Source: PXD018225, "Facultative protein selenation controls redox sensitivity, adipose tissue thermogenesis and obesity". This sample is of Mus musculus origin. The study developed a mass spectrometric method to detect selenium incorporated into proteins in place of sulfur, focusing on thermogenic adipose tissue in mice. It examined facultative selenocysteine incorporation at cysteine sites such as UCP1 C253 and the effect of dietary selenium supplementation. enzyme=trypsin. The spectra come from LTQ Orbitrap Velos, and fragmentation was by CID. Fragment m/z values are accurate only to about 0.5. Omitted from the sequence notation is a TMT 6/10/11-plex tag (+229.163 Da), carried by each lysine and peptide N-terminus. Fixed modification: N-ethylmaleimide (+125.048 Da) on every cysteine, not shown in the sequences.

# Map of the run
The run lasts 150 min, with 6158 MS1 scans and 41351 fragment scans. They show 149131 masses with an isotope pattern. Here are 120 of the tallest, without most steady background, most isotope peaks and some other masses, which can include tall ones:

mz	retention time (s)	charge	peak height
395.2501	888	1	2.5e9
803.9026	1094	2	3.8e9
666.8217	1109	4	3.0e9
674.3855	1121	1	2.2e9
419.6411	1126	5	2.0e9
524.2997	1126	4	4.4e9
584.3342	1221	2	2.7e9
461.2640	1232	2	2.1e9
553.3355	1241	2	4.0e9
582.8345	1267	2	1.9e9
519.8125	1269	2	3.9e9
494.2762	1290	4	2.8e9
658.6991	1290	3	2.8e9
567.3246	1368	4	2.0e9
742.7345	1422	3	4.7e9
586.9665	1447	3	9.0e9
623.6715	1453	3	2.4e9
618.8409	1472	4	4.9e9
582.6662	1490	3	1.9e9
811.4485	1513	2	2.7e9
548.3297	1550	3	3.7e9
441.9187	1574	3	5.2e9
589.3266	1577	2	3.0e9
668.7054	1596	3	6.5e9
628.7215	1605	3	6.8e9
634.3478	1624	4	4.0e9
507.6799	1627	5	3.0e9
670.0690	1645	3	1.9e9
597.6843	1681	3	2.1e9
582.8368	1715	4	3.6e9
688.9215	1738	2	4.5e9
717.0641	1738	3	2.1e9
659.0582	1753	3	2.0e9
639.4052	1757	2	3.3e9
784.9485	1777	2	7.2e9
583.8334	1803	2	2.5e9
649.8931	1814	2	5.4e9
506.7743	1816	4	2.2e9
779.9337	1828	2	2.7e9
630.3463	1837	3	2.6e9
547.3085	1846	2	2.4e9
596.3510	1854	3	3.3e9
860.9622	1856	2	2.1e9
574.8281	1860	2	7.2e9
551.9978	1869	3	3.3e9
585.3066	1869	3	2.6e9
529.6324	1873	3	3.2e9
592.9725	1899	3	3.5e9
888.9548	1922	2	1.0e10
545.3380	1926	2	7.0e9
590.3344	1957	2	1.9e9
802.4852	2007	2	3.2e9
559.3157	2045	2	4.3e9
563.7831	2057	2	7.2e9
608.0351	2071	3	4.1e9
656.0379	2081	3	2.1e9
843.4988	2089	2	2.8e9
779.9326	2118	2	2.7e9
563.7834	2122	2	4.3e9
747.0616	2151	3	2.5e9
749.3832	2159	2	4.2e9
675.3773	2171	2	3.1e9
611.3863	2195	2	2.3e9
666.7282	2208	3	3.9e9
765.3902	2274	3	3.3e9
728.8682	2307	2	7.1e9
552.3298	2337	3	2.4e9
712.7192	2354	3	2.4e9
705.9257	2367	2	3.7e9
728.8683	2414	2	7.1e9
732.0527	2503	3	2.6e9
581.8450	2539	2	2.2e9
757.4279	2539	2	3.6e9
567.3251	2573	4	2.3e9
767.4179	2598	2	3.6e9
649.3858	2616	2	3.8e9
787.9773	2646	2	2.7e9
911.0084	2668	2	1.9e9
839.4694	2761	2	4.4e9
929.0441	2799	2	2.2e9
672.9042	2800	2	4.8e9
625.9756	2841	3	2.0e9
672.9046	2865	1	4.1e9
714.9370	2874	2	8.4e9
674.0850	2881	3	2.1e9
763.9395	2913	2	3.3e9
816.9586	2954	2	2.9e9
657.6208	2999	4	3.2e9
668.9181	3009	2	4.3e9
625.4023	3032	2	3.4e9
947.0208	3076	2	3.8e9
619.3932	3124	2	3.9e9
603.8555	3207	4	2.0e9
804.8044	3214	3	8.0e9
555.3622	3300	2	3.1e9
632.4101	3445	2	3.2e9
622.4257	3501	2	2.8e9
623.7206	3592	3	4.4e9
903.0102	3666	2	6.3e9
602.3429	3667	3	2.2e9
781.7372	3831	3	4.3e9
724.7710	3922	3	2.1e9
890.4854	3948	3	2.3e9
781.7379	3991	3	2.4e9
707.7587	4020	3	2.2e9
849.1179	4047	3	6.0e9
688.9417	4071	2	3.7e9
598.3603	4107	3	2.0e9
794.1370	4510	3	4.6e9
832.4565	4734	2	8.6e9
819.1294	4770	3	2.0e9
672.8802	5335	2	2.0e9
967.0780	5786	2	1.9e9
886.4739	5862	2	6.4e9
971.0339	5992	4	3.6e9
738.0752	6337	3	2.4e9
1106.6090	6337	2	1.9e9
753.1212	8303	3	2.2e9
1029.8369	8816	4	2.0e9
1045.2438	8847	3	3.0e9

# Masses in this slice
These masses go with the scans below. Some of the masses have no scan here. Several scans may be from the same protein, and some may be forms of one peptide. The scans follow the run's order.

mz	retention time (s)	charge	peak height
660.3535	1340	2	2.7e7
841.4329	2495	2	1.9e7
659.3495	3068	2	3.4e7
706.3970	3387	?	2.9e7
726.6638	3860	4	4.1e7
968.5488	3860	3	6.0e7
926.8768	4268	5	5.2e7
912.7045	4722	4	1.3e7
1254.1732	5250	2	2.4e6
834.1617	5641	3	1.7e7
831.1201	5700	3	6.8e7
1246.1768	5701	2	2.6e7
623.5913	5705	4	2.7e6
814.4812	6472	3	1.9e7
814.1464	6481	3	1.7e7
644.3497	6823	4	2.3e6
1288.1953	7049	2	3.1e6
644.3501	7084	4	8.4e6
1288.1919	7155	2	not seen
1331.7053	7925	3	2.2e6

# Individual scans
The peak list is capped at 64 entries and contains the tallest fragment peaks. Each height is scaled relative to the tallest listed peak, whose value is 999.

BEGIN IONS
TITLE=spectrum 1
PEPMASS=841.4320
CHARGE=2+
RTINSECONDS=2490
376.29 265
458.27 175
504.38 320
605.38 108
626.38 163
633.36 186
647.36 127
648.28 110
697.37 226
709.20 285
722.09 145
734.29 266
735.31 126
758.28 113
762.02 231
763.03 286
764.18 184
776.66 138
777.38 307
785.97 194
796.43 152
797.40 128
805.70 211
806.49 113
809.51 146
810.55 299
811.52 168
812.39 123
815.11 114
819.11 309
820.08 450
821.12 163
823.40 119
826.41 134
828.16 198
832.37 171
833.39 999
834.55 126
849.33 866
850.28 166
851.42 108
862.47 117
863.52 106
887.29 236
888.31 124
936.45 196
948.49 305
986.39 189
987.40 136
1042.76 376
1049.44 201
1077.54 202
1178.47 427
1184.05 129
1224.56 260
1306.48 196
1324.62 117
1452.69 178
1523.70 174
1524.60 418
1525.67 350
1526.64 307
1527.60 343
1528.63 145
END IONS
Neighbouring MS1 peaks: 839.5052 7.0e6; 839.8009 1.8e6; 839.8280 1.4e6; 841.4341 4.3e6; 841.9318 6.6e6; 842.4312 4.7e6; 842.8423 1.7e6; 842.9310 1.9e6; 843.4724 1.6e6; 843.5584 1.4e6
Peak identities:
mz,ion
376.29,y1 +K
504.38,y2 +Q
633.36,y3 +E
833.39,y5 +SL
948.49,y6 +D
1077.54,y7 +E
1224.56,y8 +F
458.27,b1 +C
605.38,b2 +F
734.29,b3 +E
849.33,b4 +D
936.45,b5 +S
1049.44,b6 +L
1178.47,b7 +E
1306.48,b8 +Q
832.37,precursor-H2O++
735.31,b3 iso1
834.55,y5 iso1
850.28,b4 iso1
Proposed sequence: CFEDSLEQK
Probability correct: 99%
Other contenders: none
Source protein: Reticulon-4 (Rtn4, Q99P72)

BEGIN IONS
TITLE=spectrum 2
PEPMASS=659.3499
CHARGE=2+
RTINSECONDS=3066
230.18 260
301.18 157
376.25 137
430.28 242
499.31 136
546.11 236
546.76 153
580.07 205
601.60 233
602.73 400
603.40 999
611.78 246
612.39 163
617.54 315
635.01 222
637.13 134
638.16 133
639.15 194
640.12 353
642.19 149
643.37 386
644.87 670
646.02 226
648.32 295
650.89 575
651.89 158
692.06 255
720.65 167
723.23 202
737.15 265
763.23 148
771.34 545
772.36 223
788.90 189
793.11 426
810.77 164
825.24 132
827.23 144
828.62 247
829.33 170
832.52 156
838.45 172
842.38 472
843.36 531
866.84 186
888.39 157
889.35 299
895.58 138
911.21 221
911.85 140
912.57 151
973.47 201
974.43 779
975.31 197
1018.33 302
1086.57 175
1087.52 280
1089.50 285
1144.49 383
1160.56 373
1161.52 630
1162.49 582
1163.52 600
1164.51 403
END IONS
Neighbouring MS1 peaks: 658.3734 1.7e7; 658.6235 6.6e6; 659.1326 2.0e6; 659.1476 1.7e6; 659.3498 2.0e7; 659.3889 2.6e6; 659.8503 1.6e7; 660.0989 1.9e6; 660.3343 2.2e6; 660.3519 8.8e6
Peak identities:
mz,ion
888.39,y7
301.18,b1 +A
430.28,b2 +E
771.34,b4 +CL
842.38,b5 +A
973.47,b6 +M
1086.57,b7 +L
772.36,b4 iso1
Proposed sequence: AECLAMLGR
Probability correct: 90%
Other contenders: none
Source protein: DnaJ homolog subfamily C member 7 (Dnajc7, Q9QYI3)

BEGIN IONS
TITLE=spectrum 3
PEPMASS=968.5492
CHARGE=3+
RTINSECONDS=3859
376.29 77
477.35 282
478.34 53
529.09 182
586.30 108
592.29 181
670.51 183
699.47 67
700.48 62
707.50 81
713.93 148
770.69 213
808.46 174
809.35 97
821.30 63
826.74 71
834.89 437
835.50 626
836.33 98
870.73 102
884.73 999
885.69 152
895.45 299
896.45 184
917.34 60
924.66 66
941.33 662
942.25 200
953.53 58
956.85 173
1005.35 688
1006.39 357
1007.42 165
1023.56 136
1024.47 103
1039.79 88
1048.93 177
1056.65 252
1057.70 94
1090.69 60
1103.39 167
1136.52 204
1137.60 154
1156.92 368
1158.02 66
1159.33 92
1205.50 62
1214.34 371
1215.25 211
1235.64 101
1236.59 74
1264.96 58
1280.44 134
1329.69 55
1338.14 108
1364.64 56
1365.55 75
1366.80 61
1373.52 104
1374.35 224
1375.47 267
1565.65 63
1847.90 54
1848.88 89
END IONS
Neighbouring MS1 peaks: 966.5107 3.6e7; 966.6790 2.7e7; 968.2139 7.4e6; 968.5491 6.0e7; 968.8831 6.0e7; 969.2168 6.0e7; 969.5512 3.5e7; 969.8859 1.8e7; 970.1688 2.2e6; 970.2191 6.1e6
Peak identities:
mz,ion
376.29,y1 +K
477.35,y2 +T
592.29,y3 +D
707.50,y4 +D
808.46,y5 +T
895.45,y6 +S
1023.56,y7 +Q
1136.52,y8 +I
1235.64,y9 +V
1364.64,y10 +E
1847.90,y15
924.66,y15++
1103.39,y16++ +K
1280.44,y19++ +LQI
586.30,b3 +DLQ
699.47,b4 +I
1056.65,b5 +K
529.09,b5++
670.51,b8++ +PGE
713.93,b9++ +S
770.69,b10++ +L
834.89,b11++ +E
884.73,b12++ +V
941.33,b13++ +I
1005.35,b14++ +Q
1048.93,b15++ +S
1156.92,b17++ +TD
1214.34,b18++ +D
1264.96,b19++ +T
1039.79,b15-H2O++
478.34,y2 iso1
809.35,y5 iso1
896.45,y6 iso1
1024.47,y7 iso1
1057.70,b5 iso1
1137.60,y8 iso1
1236.59,y9 iso1
Proposed sequence: DLQIKPGESLEVIQSTDDTK
Probability correct: 99%
Other contenders: none
Source protein: FYN-binding protein 1 (Fyb1, O35601)

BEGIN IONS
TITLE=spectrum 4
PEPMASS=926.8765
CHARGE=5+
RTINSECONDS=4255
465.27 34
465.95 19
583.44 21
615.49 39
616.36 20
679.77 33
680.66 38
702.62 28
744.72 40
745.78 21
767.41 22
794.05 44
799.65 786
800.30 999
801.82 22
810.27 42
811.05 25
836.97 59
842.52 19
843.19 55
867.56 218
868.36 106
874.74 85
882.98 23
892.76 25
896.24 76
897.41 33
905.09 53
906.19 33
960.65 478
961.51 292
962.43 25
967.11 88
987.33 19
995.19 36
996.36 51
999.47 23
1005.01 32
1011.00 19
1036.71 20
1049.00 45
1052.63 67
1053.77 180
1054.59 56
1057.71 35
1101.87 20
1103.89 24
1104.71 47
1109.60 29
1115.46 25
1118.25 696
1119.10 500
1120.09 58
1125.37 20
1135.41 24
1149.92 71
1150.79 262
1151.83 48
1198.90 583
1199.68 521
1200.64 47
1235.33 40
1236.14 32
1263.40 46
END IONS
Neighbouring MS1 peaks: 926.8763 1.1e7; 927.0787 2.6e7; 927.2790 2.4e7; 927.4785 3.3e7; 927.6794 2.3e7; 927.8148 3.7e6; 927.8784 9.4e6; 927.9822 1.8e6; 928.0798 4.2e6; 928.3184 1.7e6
Peak identities:
mz,ion
874.74,y10++
1198.90,y16++
799.65,y16+++
1263.40,y17++ +E
867.56,b10++
960.65,b12++ +GE
1053.77,b13++ +W
1118.25,b14++ +E
Proposed sequence: KPEDWDEEMDGEWEPPVIQNPEYKGEWKPR
Probability correct: 90%
Other contenders: none
Source protein: Calreticulin (Calr, P14211)

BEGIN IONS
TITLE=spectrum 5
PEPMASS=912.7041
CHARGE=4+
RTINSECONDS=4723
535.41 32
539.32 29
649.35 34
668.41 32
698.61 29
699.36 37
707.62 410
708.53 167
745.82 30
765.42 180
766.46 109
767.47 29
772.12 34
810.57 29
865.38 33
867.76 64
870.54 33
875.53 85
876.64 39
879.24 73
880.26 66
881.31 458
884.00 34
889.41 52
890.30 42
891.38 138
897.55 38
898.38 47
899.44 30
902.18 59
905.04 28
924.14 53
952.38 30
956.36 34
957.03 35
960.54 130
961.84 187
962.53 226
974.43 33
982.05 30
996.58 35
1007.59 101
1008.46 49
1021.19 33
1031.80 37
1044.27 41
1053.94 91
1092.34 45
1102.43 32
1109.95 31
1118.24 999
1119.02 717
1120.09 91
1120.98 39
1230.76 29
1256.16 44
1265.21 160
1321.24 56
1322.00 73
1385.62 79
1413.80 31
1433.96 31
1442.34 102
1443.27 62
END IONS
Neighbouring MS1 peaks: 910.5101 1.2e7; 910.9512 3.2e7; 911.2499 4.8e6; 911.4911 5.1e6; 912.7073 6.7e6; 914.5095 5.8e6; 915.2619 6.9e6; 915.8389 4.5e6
Relative to scan 4, the neutral mass is about 982.56 Da lighter. The peaks in common include scan 4's b12++, b13++ and b14++. Moved by the same mass, divided by the ion's charge: that scan's y16++ to 707.62 (y10++ here).
Peak identities:
mz,ion
539.32,y2 +YK
668.41,y3 +E
765.42,y4 +P
1007.59,y6 +QN
1413.80,y10
707.62,y10++
960.54,b12++
1053.94,b13++ +W
1118.24,b14++ +E
1321.24,b18++
1442.34,b20++ +QN
766.46,y4 iso1
1008.46,y6 iso1
Proposed sequence: KPEDWDEEMDGEWEPPVIQNPEYK
Probability correct: 90%
Other contenders: none
Source protein: Calreticulin (Calr, P14211)

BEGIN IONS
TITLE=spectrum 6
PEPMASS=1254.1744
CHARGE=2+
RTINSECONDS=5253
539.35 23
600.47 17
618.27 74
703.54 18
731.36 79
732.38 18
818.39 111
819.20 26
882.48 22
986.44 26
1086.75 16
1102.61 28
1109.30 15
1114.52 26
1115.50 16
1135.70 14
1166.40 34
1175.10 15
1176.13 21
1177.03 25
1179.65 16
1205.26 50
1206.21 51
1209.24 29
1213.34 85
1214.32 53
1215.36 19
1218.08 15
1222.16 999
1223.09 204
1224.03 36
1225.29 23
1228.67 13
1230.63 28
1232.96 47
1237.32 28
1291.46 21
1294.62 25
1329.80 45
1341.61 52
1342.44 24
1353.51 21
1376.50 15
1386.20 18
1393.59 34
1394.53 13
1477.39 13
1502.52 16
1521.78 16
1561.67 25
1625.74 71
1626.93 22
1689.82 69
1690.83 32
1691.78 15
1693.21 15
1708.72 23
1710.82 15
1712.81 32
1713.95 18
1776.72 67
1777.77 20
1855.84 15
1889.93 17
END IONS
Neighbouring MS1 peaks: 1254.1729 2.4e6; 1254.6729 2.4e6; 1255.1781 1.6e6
Peak identities:
mz,ion
539.35,y2 +YK
1166.40,y7
1294.62,y8 +Q
1393.59,y9 +V
1689.82,y12 +PAQ
1776.72,y13 +S
618.27,b4
731.36,b5 +I
818.39,b6 +S
986.44,b8 +PA
1114.52,b9 +Q
1341.61,b11 +VQ
1561.67,b13 +GY
1708.72,b14 +F
1855.84,b15 +M[+15.9949]
732.38,b5 iso1
819.20,b6 iso1
1115.50,b9 iso1
1342.44,b11 iso1
1394.53,y9 iso1
1777.77,y13 iso1
Proposed sequence: ATSEISPAQVQGYFM[+15.9949]LYK
Probability correct: 99%
Other contenders: none
Source protein: Mitochondrial chaperone BCS1 (Bcs1l, Q9CZP5)

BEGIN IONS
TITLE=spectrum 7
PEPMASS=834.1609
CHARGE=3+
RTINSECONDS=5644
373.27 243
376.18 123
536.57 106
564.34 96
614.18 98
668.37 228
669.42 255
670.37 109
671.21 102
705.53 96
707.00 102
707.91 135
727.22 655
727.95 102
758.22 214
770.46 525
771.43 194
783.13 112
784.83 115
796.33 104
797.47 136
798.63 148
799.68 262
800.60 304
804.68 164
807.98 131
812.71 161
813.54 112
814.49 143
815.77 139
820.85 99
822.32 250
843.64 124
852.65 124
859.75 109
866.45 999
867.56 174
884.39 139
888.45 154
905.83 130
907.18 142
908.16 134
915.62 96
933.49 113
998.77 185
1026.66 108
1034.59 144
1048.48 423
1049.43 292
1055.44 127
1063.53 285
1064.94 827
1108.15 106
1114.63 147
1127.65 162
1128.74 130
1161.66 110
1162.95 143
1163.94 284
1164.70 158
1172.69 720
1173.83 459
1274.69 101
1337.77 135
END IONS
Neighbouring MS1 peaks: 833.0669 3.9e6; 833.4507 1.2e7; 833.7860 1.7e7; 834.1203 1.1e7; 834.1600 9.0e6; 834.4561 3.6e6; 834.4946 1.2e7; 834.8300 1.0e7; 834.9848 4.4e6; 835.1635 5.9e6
Peak identities:
mz,ion
373.27,y3 +VVR
770.46,y7
1127.65,y8 +K
564.34,y8++
614.18,y9++ +V
727.22,y11++ +IL
1034.59,y17++
705.53,b5
933.49,b7 +VE
1048.48,b8 +D
1161.66,b9 +I
1274.69,b10 +L
866.45,b12++ +VK
1064.94,b16++
1114.63,b17++ +V
1163.94,b18++ +V
771.43,y7 iso1
1049.43,b8 iso1
1128.74,y8 iso1
Proposed sequence: GFTLGVEDILVKPNADVVR
Probability correct: 99%
Other contenders: none
Source protein: DNA-directed RNA polymerase I subunit RPA1 (Polr1a, O35134)

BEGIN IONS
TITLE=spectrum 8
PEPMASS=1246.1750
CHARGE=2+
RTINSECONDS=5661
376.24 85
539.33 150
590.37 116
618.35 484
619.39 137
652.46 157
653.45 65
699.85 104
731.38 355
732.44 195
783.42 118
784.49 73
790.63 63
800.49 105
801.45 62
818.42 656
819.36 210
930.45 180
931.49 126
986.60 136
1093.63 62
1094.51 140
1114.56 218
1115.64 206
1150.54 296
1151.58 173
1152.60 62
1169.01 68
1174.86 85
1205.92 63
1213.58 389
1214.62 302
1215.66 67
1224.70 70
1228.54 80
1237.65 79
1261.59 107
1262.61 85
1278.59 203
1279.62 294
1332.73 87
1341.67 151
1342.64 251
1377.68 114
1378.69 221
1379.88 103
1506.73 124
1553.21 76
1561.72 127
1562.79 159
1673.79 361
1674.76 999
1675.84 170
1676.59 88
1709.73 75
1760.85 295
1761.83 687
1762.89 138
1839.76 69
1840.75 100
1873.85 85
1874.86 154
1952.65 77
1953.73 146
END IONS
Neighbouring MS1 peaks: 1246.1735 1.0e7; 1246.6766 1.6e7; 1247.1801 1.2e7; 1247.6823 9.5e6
Against scan 6, this peptide measures about 16.00 Da lighter. Shared peaks include that scan's b4, b5, b6, b8, b9, b11, b13 and y2. Moved by the same mass: scan 6's b15 to 1839.76, y7 to 1150.54, y8 to 1278.59, y9 to 1377.68, y12 to 1673.79.
Peak identities:
mz,ion
376.24,y1 +K
539.33,y2 +Y
652.46,y3 +L
783.42,y4 +M
930.45,y5 +F
1093.63,y6 +Y
1150.54,y7 +G
1278.59,y8 +Q
1377.68,y9 +V
1673.79,y12 +PAQ
1760.85,y13 +S
1873.85,y14 +I
618.35,b4
731.38,b5 +I
818.42,b6 +S
986.60,b8 +PA
1114.56,b9 +Q
1213.58,b10 +V
1341.67,b11 +Q
1561.72,b13 +GY
1839.76,b15 +FM
1261.59,y8-NH3
800.49,b6-H2O
590.37,a4
619.39,b4 iso1
653.45,y3 iso1
732.44,b5 iso1
784.49,y4 iso1
801.45,b6-H2O iso1
819.36,b6 iso1
931.49,y5 iso1
1151.58,y7 iso1
1214.62,b10 iso1
1262.61,y8-NH3 iso1
Proposed sequence: ATSEISPAQVQGYFMLYK
Probability correct: 99%
Other contenders: none
Source protein: Mitochondrial chaperone BCS1 (Bcs1l, Q9CZP5)

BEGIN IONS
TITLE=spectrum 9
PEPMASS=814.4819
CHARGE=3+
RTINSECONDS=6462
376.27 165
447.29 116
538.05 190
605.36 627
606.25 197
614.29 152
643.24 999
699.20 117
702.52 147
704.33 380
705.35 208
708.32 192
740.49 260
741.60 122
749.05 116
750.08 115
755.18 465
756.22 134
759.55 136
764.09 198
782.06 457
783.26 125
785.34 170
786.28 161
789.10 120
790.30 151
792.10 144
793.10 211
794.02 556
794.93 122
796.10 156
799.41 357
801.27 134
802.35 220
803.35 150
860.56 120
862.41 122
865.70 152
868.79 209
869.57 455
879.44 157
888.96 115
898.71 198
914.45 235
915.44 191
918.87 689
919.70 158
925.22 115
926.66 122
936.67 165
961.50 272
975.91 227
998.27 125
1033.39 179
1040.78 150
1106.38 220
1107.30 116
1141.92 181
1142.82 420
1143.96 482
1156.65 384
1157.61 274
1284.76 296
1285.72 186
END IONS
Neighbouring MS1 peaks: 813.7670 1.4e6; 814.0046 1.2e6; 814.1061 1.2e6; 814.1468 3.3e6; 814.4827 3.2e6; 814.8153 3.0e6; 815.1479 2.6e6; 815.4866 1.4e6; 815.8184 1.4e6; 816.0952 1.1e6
Peak identities:
mz,ion
376.27,y1 +K
961.50,y3 +CK
538.05,y4++ +I
1284.76,y6 +PL
643.24,y6++
764.09,y8++ +LE
918.87,y11++ +VPL
1040.78,y13++ +ED
605.36,b3 +MED
704.33,b4 +V
914.45,b6 +PL
1156.65,b8 +LE
740.49,b11++ +PLI
1033.39,b13++ +CK
606.25,b3 iso1
705.35,b4 iso1
1157.61,b8 iso1
1285.72,y6 iso1
Proposed sequence: MEDVPLLEPLICKK at M+1
Probability correct: 99%
Other contenders: none
Source protein: WD repeat-containing protein 20 (Wdr20, Q9D5R2)

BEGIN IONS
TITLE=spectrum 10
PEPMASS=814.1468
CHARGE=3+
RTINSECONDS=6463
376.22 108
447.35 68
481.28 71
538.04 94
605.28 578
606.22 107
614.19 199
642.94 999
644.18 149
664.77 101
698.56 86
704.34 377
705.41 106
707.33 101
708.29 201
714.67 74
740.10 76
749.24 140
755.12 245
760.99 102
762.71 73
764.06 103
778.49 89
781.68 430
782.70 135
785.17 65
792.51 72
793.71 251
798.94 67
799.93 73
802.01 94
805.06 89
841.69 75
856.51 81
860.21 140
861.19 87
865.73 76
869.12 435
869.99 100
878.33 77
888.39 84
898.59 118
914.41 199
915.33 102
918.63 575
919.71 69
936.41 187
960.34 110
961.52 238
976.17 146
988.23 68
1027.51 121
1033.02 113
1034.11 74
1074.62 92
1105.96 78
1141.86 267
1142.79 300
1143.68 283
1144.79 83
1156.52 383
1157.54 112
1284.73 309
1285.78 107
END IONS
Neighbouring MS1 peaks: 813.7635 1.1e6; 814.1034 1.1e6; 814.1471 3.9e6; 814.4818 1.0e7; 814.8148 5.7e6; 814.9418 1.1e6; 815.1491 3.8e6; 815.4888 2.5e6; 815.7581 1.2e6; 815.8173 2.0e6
Peak identities:
mz,ion
376.22,y1 +K
961.52,y3 +CK
481.28,y3++
1074.62,y4 +I
1284.73,y6 +PL
642.94,y6++
707.33,y7++ +E
764.06,y8++ +L
869.12,y10++ +PL
918.63,y11++ +V
976.17,y12++ +D
605.28,b3 +MED
704.34,b4 +V
914.41,b6 +PL
1027.51,b7 +L
1156.52,b8 +E
1033.02,b13++
698.56,y7-H2O++
606.22,b3 iso1
705.41,b4 iso1
915.33,b6 iso1
1157.54,b8 iso1
1285.78,y6 iso1
Proposed sequence: MEDVPLLEPLICKK
Probability correct: 99%
Other contenders: none
Source protein: WD repeat-containing protein 20 (Wdr20, Q9D5R2)

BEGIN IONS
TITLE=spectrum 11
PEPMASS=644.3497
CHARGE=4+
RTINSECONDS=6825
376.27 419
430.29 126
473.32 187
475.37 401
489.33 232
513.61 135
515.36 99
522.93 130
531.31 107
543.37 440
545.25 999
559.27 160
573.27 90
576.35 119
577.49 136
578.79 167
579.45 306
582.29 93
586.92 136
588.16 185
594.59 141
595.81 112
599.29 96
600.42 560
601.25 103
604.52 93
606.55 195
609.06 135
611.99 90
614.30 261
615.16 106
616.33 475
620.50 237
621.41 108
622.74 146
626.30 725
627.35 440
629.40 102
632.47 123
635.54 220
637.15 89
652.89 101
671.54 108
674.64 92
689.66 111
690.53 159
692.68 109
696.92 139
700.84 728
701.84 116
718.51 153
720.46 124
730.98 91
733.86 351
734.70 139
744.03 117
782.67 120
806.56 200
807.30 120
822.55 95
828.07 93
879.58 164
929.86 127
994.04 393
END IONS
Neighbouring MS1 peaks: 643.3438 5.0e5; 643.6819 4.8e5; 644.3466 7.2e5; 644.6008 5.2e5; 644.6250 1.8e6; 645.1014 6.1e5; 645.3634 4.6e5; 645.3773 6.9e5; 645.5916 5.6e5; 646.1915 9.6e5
Peak identities:
mz,ion
376.27,y1 +K
475.37,y2 +V
577.49,b3 +IPH
586.92,b7++
879.58,b12++
929.86,b13++ +T
994.04,b14++ +Q
Proposed sequence: IPHFGYCDEIDLTQLVK
Probability correct: 99%
Other contenders: none
Source protein: Lipoamide acyltransferase component of branched-chain alpha-keto acid dehydrogenase complex, mitochondrial (Dbt, P53395)

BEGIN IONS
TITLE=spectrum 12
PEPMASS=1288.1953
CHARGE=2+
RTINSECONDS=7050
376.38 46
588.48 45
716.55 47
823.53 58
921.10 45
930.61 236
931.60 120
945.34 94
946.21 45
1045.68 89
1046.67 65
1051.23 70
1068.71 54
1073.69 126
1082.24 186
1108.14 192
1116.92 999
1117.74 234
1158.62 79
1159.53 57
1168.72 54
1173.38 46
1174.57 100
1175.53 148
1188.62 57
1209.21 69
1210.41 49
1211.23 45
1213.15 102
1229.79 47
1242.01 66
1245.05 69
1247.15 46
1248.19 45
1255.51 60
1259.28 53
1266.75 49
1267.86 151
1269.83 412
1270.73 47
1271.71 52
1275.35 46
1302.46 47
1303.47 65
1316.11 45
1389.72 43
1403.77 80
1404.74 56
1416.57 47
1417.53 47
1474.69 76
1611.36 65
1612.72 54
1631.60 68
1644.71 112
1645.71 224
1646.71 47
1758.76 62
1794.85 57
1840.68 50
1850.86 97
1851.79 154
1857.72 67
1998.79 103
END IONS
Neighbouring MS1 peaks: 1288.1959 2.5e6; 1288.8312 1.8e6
Peak identities:
mz,ion
376.38,y1 +K
588.48,y3 +LV
716.55,y4 +Q
930.61,y6 +LT
1045.68,y7 +D
1158.62,y8 +I
1850.86,y13
1116.92,y16++ +PHF
1416.57,b9
1644.71,b11 +ID
1612.72,y11-H2O
931.60,y6 iso1
1046.67,y7 iso1
1159.53,y8 iso1
1417.53,b9 iso1
Proposed sequence: IPHFGYCDEIDLTQLVK at M+1
Probability correct: 75%
Other contenders: IPHFGYCDEIDLTQ[+0.9840]LVK, probability 20%
The extra dalton could be deamidation or an isotope peak.
Source protein: Lipoamide acyltransferase component of branched-chain alpha-keto acid dehydrogenase complex, mitochondrial (Dbt, P53395)

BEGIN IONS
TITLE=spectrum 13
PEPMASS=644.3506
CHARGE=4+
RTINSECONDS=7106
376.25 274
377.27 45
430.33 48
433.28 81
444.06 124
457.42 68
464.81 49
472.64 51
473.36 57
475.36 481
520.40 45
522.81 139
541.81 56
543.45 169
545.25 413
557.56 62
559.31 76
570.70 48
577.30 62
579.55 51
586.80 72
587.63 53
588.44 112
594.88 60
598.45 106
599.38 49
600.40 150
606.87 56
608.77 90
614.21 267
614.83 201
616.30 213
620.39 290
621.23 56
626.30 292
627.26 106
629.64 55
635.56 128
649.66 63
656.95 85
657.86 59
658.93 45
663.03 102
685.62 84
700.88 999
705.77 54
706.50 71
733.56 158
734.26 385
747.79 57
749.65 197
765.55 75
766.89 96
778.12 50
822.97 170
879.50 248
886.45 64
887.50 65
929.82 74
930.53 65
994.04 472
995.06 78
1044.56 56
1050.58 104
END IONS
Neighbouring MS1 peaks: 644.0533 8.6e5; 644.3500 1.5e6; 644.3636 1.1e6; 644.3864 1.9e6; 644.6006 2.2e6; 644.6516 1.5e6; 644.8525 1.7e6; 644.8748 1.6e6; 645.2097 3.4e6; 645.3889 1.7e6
The same precursor as scan 11, but 5 min later. Recurring here: that scan's b3, b12++, b14++, y1 and y2.
Peak identities:
mz,ion
376.25,y1 +K
475.36,y2 +V
588.44,y3 +L
930.53,y6 +LTQ
577.30,b3 +IPH
765.55,b10++
822.97,b11++ +D
879.50,b12++ +L
994.04,b14++ +TQ
1050.58,b15++ +L
635.56,b8-H2O++ or y9-H2O++
377.27,y1 iso1
Proposed sequence: IPHFGYCDEIDLTQLVK
Probability correct: 99%
Other contenders: none
Source protein: Lipoamide acyltransferase component of branched-chain alpha-keto acid dehydrogenase complex, mitochondrial (Dbt, P53395)

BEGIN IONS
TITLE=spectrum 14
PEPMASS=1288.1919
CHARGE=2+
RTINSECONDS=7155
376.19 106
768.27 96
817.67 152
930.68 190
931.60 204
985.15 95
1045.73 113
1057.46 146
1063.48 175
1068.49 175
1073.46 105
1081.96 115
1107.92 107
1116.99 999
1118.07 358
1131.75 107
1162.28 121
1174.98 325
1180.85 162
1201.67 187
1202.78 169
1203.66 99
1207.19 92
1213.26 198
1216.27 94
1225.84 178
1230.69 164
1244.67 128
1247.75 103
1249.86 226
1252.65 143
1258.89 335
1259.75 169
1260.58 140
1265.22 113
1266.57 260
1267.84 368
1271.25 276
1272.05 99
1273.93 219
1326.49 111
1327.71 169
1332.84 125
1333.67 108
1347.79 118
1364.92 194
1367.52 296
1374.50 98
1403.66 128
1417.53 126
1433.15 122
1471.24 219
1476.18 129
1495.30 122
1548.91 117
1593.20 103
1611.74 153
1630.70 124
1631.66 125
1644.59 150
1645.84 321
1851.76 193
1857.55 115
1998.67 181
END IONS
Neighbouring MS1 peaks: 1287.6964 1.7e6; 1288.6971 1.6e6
Peak identities:
mz,ion
376.19,y1 +K
817.67,y5
930.68,y6 +L
1045.73,y7 +D
1630.70,y11
1116.99,y16++
1644.59,b11
1631.66,y11 iso1
Proposed sequence: IPHFGYCDEIDLTQLVK at M+1
Probability correct: 65%
Other contenders: none
Source protein: Lipoamide acyltransferase component of branched-chain alpha-keto acid dehydrogenase complex, mitochondrial (Dbt, P53395), if the peptide is right

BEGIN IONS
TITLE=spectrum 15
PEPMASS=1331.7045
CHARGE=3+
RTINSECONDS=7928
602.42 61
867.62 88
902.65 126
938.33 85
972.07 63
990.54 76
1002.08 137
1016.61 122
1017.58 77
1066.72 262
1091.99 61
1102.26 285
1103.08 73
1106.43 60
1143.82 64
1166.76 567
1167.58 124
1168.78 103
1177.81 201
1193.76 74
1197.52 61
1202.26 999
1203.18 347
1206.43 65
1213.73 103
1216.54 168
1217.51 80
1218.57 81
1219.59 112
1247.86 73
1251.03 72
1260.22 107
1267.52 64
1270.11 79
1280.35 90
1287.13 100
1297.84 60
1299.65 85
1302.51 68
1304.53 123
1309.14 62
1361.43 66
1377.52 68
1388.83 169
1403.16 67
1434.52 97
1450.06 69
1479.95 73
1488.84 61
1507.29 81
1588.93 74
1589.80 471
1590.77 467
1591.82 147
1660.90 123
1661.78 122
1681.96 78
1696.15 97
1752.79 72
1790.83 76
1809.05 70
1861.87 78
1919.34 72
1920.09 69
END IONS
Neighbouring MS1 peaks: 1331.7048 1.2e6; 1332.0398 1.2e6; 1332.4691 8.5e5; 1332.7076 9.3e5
Peak identities:
mz,ion
602.42,y3 +LIK
1016.61,y6 +ACD
1216.54,y8 +SI
1589.80,y11 +PYI
1660.90,y12 +A
902.65,b12++
938.33,b13++ +A
1002.08,b14++ +Q
1066.72,b15++ +E
1102.26,b16++ +A
1166.76,b17++ +E
1202.26,b18++ +A
1388.83,b21++ +PYI
1488.84,b23++ +SI
1696.15,b26++ or y26++
1017.58,y6 iso1
1217.51,y8 iso1
1590.77,y11 iso1
Proposed sequence: EEIKEPESFNAAAQEAEAPYISIACDLIK at M+1
Probability correct: 99%
Other contenders: none
Source protein: Reticulon-4 (Rtn4, Q99P72)

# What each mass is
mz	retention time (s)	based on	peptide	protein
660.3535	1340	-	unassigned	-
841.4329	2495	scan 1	CFEDSLEQK	Rtn4
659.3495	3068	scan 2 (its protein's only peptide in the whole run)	AECLAMLGR	Dnajc7 (rests on one peptide)
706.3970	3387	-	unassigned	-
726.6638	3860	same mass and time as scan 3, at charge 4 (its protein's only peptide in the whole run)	DLQIKPGESLEVIQSTDDTK	Fyb1 (rests on one peptide)
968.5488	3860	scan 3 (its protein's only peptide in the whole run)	DLQIKPGESLEVIQSTDDTK	Fyb1 (rests on one peptide)
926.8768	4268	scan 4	KPEDWDEEMDGEWEPPVIQNPEYKGEWKPR	Calr
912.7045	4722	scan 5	KPEDWDEEMDGEWEPPVIQNPEYK	Calr
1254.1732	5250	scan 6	ATSEISPAQVQGYFM[+15.9949]LYK	Bcs1l
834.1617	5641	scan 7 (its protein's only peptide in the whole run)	GFTLGVEDILVKPNADVVR	Polr1a (rests on one peptide)
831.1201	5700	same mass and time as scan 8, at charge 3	ATSEISPAQVQGYFMLYK	Bcs1l
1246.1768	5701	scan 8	ATSEISPAQVQGYFMLYK	Bcs1l
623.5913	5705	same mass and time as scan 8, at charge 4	ATSEISPAQVQGYFMLYK	Bcs1l
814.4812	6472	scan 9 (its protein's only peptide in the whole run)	MEDVPLLEPLICKK at M+1	Wdr20 (rests on one peptide)
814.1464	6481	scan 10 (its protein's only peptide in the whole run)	MEDVPLLEPLICKK	Wdr20 (rests on one peptide)
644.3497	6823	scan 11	IPHFGYCDEIDLTQLVK	Dbt
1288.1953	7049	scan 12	IPHFGYCDEIDLTQLVK at M+1 (uncertain)	Dbt
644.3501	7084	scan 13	IPHFGYCDEIDLTQLVK	Dbt
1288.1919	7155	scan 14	IPHFGYCDEIDLTQLVK at M+1 (uncertain)	Dbt, if the peptide is right
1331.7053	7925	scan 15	EEIKEPESFNAAAQEAEAPYISIACDLIK at M+1	Rtn4

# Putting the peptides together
- Scans 1 and 15: 2 peptides of Reticulon-4 (Rtn4, Q99P72). These scans cover residues 404-412 and 653-681 of its 1162 residues.
- Scans 4 and 5: 2 peptides of Calreticulin (Calr, P14211). These scans cover residues 249-278 of its 416 residues.